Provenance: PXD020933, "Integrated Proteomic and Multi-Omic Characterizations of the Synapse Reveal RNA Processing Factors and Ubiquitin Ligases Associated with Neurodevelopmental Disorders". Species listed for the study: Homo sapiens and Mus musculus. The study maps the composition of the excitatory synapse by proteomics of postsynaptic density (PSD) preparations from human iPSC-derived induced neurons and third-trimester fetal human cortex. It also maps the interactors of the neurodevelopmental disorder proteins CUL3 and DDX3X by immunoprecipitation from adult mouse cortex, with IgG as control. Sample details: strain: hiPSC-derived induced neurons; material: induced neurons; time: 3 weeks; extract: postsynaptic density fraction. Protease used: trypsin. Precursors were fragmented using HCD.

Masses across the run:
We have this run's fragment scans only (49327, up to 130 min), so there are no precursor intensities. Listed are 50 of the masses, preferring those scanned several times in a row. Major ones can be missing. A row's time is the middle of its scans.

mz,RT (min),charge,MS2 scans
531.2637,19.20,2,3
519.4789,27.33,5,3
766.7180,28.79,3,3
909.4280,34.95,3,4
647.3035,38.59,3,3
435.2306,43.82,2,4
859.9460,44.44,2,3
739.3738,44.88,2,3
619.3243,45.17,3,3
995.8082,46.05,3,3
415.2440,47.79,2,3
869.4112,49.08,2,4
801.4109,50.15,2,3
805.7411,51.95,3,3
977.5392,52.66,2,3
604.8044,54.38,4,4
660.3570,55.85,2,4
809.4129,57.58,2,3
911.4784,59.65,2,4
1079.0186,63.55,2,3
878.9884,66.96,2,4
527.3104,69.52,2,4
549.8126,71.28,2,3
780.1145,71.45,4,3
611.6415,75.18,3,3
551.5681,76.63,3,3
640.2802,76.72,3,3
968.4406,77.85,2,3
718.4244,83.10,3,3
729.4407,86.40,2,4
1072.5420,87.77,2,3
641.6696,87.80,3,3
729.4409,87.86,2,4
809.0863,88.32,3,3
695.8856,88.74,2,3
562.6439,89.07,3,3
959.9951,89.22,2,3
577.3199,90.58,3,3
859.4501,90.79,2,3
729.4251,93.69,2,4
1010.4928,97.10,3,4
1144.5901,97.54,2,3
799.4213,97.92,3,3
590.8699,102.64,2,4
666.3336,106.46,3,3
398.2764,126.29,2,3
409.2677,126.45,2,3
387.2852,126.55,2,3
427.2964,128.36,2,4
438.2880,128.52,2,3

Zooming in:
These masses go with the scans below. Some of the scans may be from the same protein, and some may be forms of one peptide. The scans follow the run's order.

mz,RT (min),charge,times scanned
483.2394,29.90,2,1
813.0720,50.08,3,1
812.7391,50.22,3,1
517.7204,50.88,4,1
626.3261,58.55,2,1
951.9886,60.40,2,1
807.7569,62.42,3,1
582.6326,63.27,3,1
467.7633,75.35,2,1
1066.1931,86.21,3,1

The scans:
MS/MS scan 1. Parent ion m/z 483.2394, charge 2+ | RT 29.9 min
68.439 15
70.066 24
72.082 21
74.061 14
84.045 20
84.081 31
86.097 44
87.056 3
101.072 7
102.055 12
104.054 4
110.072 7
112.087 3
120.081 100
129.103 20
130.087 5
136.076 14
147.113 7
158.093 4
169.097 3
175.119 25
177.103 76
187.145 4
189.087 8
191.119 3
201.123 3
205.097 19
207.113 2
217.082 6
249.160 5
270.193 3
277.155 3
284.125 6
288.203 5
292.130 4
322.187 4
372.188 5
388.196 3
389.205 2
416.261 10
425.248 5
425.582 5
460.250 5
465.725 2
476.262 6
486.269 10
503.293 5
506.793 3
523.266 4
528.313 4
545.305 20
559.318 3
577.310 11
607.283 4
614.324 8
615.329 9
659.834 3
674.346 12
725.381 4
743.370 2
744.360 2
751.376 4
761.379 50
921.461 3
Leading candidate: GFSEEQLR (almost certain, 99%)
Protein: Transgelin-3 (TAGLN3, Q9UI15)
Marked peaks: 120.081: F immonium; 177.103: a2; 761.379: y6; 86.097: L/I immonium; 175.119: y1; 545.305: y4; 84.045: E-H2O immonium; 205.097: b2; 102.055: E immonium; 674.346: y5; 416.261: y3; 189.087: internal SE-CO; 101.072: Q immonium; 217.082: internal SE; 288.203: y2; 372.188: y6-H2O^2; 158.093: y1-NH3; 292.130: b3; 270.193: y2-H2O; 112.087: R-NH3 immonium; 744.360: y6-NH3; 743.370: y6-H2O

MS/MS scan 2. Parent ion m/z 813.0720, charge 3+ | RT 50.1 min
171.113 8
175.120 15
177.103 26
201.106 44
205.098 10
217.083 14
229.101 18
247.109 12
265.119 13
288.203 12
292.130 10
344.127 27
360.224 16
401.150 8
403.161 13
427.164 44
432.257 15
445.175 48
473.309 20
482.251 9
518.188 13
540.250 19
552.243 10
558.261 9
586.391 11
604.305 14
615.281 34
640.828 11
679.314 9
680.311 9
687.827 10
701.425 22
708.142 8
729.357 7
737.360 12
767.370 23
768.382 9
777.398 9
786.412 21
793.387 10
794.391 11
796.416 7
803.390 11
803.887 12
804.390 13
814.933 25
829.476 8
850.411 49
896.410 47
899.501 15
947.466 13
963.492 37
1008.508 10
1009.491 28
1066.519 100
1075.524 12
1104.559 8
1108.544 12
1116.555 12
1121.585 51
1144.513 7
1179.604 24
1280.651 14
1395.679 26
Leading candidate: GFSEEQLRQGQNVIGLQM[+15.9949]GSNK selected as M+1 (almost certain, 99%)
Protein: Transgelin-3 (TAGLN3, Q9UI15)
Marked peaks: 850.411: y8; 963.492: y9; 177.103: a2; 786.412: y8-CH4SO; 899.501: y9-CH4SO; 947.466: b8; 403.161: b4-H2O; 737.360: b13^2; 1075.524: b9; 1116.555: y20^2; 794.391: y7 13C; 552.243: y5; 687.827: b12^2; 292.130: b3; 205.098: b2; 793.387: y7; 1008.508: y18^2; 680.311: y6; 679.314: b12-NH3^2; 558.261: b10-NH3^2; 482.251: y9^2

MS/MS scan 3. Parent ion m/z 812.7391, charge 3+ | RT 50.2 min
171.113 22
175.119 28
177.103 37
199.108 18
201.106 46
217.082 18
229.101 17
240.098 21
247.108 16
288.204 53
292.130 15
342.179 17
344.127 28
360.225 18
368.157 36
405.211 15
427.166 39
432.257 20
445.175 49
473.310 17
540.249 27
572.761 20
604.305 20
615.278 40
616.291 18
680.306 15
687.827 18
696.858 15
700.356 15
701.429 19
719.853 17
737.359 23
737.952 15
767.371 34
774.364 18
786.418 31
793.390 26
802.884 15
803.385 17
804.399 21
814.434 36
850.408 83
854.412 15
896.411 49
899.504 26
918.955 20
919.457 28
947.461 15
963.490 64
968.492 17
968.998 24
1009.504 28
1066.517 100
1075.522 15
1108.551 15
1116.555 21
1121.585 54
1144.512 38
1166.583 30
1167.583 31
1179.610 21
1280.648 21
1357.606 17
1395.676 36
Leading candidate: GFSEEQLRQGQNVIGLQM[+15.9949]GSNK (highly likely, 90%)
Protein: Transgelin-3 (TAGLN3, Q9UI15)
Marked peaks: 850.408: y8; 963.490: y9; 177.103: a2; 786.418: y8-CH4SO; 793.390: y7; 737.359: b13^2; 1116.555: y20^2; 687.827: b12^2; 342.179: internal QNV; 1357.606: b12-NH3; 405.211: y4; 947.461: b8; 1075.522: b9; 680.306: y6; 292.130: b3

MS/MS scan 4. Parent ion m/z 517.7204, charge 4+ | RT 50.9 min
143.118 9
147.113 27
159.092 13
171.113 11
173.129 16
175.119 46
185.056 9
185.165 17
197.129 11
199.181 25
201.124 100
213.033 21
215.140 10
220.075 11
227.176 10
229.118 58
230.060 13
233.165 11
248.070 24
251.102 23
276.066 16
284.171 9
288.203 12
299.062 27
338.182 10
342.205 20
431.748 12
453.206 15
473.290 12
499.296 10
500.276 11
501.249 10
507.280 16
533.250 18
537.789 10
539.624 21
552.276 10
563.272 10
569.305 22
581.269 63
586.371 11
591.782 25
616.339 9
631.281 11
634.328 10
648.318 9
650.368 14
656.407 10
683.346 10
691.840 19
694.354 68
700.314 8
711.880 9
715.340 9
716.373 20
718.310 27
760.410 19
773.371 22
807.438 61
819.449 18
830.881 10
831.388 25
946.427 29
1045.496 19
Leading candidate: SC[+57.0215]C[+57.0215]DYSLHVDISEW[+31.9898]HK (highly likely, 90%)
Protein: Dihydropyrimidinase-related protein 2 (DPYSL2, Q16555)
Marked peaks: 946.427: y7; 147.113: y1; 718.310: y5; 591.782: y9^2; 831.388: y6; 248.070: b2; 773.371: y12^2; 1045.496: y8; 691.840: y11^2; 230.060: b2-H2O; 159.092: W immonium; 220.075: a2; 631.281: y4; 501.249: internal YSLH; 338.182: internal SLH; 830.881: y13^2; 648.318: y10^2; 284.171: y2; 700.314: y5-H2O

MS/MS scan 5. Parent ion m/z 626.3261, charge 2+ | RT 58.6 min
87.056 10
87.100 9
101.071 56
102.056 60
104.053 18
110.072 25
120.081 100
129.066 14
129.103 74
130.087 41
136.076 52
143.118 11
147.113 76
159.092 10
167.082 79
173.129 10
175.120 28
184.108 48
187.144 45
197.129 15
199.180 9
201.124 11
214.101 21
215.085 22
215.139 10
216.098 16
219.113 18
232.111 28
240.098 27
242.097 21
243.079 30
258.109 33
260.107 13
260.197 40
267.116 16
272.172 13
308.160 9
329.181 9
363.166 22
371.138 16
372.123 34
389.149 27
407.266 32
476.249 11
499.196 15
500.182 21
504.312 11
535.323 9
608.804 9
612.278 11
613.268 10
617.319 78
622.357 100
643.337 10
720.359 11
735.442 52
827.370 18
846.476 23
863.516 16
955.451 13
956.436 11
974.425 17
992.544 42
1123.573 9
Leading candidate: QMEQISQFLK (almost certain, 99%)
Protein: Transgelin-3 (TAGLN3, Q9UI15)
Marked peaks: 120.081: F immonium; 622.357: y5; 617.319: precursor-H2O^2; 147.113: y1; 129.103: y1-H2O; 102.056: E immonium; 101.071: a1; 735.442: y6; 992.544: y8; 130.087: y1-NH3; 260.197: y2; 372.123: b3-NH3; 258.109: internal EQ; 407.266: y3; 243.079: b2-NH3; 232.111: a2; 389.149: b3; 240.098: internal EQ-H2O; 846.476: y7-NH3; 363.166: internal SQF; 500.182: b4-NH3; 242.097: b2-H2O; 104.053: M immonium; 827.370: b7-H2O; 216.098: internal SQ; 371.138: b3-H2O; 499.196: b4-H2O; 260.107: b2; 612.278: b5-H2O; 476.249: internal ISQF; 201.124: internal IS; 173.129: internal IS-CO; 613.268: b5-NH3; 329.181: internal QIS; 1123.573: y9; 535.323: y4

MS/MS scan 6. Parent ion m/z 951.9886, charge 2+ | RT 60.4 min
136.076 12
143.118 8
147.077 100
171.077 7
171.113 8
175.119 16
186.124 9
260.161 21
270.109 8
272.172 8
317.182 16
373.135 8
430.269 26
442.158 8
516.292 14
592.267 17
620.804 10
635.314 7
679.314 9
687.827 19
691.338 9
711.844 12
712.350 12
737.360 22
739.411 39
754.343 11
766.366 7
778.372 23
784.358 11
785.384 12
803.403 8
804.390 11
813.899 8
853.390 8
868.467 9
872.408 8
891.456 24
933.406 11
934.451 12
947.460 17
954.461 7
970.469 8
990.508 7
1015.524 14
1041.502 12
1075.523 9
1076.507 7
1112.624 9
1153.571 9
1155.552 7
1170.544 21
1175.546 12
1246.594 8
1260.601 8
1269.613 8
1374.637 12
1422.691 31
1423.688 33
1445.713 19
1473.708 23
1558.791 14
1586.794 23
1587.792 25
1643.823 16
Relative to scan 3, this peptide measures about 533.23 Da lighter. Recurring here: that scan's b8, b9, b12^2 and b13^2. Moved by the same mass: that scan's y6 to 147.077 (y1 here), y7 to 260.161 (y2 here), y8 to 317.182 (y3 here).
Leading candidate: GFSEEQLRQGQNVIGLQ (almost certain, 99%)
Protein: Transgelin-3 (TAGLN3, Q9UI15)
Marked peaks: 147.077: y1; 430.269: y4; 1587.792: b14 13C; 1586.794: b14; 1473.708: b13; 737.360: b13^2; 260.161: y2; 687.827: b12^2; 1445.713: a13; 947.460: b8; 317.182: y3; 1643.823: b15; 1374.637: b12; 785.384: b14-NH3^2; 679.314: b12-NH3^2; 1075.523: b9; 1112.624: y10; 1260.601: b11; 813.899: b15-NH3^2

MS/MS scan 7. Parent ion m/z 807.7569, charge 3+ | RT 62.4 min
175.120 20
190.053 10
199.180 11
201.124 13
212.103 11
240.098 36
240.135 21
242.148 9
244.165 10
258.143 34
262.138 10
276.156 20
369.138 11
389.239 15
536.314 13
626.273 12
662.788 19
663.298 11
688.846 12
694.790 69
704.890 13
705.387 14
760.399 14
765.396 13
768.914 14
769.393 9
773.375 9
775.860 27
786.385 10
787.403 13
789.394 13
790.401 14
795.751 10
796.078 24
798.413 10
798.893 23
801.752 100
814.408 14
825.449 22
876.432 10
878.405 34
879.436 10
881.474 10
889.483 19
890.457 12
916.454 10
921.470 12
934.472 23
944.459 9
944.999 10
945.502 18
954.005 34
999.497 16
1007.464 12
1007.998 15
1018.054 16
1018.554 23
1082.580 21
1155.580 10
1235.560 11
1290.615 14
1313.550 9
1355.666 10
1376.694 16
Leading candidate: not identified

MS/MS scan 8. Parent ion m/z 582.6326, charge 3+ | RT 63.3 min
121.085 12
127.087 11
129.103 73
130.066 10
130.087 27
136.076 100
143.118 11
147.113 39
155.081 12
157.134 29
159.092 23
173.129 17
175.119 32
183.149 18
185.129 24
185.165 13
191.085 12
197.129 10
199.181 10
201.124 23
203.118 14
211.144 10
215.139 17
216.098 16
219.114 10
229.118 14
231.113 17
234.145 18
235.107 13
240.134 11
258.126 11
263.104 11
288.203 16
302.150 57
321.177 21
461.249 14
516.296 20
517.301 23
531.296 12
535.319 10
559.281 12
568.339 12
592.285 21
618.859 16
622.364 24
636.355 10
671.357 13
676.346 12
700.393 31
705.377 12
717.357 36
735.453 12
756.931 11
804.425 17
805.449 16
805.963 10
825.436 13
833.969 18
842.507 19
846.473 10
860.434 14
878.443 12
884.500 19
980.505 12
Leading candidate: MAFKQM[+15.9949]EQISQFLK selected as M+1 (more likely than not, 70%); or M[+15.9949]AFKQMEQISQFLK selected as M+1 (less likely, 10%)
These differ only in where the modification sits.
Protein: Transgelin-3 (TAGLN3, Q9UI15), if the peptide is right
Marked peaks, assuming the first: 129.103: y1-H2O; 147.113: y1; 130.087: y1-NH3; 622.364: y5; 231.113: b4-NH3^2; 735.453: y6; 535.319: y4; 846.473: y7-NH3

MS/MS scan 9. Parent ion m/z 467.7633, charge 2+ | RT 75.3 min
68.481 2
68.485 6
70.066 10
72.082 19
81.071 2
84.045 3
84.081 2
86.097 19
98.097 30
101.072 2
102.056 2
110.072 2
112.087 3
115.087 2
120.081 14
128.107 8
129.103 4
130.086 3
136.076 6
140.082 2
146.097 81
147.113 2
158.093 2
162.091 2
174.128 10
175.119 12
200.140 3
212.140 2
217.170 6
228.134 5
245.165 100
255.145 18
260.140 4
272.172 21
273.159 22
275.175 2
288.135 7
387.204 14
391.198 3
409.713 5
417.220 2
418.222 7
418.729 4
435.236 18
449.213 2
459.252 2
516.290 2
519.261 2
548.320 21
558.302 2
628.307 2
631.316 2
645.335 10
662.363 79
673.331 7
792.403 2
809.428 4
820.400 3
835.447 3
Leading candidate: [+26.0157]-VFNLYPR (highly likely, 90%)
Protein: Dihydropyrimidinase-related protein 2 (DPYSL2, Q16555)
Marked peaks: 245.165: a2; 662.363: y5; 98.097: a1; 273.159: b2; 548.320: y4; 272.172: y2; 72.082: V immonium; 86.097: L/I immonium; 435.236: y3; 120.081: F immonium; 387.204: b3; 175.119: y1; 645.335: b5-H2O; 70.066: P immonium; 136.076: Y immonium; 228.134: internal NL; 809.428: y6; 391.198: internal NLY; 112.087: R-NH3 immonium; 200.140: internal NL-CO; 459.252: precursor-NH3^2; 792.403: y6-NH3; 158.093: y1-NH3

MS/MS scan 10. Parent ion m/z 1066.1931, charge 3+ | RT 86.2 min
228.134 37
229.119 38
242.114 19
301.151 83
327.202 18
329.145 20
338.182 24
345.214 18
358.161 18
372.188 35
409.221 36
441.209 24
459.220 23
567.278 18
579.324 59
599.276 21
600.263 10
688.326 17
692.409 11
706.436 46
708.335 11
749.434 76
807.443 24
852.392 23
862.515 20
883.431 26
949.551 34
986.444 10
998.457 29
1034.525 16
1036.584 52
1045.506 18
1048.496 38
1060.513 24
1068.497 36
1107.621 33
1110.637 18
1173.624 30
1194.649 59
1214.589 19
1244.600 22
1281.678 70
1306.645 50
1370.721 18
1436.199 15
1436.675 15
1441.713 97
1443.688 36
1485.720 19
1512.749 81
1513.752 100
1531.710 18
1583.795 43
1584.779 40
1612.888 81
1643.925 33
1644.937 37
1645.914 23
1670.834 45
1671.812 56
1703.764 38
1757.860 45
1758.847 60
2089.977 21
Leading candidate: QVVEEPSPQLPADKFSAEFVDFTSQC[+57.0215]LK (highly likely, 90%)
Protein: Dual specificity mitogen-activated protein kinase kinase 6 (MAP2K6, P52564)
Marked peaks: 1306.645: y23^2; 228.134: b2; 998.457: y8; 883.431: y7; 1060.513: precursor-NH3^3; 1244.600: y10; 2089.977: y18; 1214.589: y21^2; 327.202: b3; 567.278: b5-H2O; 1531.710: y13; 1045.506: y18^2
Likely co-fragmented peptide: SNVASSAAC[+57.0215]SSASSLGLGLAYR (2+), giving 301.151: b3; 338.182: y2; 372.188: b4; 409.221: y3; 459.220: b5; 579.324: y5; 688.326: b8; 692.409: y6; 749.434: y7; 862.515: y8; 949.551: y9; 1036.584: y10; 1107.621: y11; 1194.649: y12; 1281.678: y13; 1441.713: y14; 1512.749: y15

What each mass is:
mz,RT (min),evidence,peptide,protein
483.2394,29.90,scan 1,GFSEEQLR,TAGLN3
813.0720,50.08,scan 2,GFSEEQLRQGQNVIGLQM[+15.9949]GSNK selected as M+1,TAGLN3
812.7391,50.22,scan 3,GFSEEQLRQGQNVIGLQM[+15.9949]GSNK,TAGLN3
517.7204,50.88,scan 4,SC[+57.0215]C[+57.0215]DYSLHVDISEW[+31.9898]HK,DPYSL2
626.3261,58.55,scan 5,QMEQISQFLK,TAGLN3
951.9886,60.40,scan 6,GFSEEQLRQGQNVIGLQ,TAGLN3
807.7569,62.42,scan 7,unknown,-
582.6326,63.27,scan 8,MAFKQM[+15.9949]EQISQFLK selected as M+1 (uncertain),"TAGLN3, if the peptide is right"
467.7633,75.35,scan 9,[+26.0157]-VFNLYPR,DPYSL2
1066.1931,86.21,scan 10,QVVEEPSPQLPADKFSAEFVDFTSQC[+57.0215]LK,MAP2K6

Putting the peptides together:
- Scans 1, 2, 3, 5 and 6: 4 peptides of Transgelin-3 (TAGLN3, Q9UI15). These scans cover residues 89-98 and 161-182 of its 199 residues. Scan 8 may belong here too.
- Scans 4 and 9: 2 peptides of Dihydropyrimidinase-related protein 2 (DPYSL2, Q16555). These scans cover residues 131-146 and 391-397 of its 572 residues.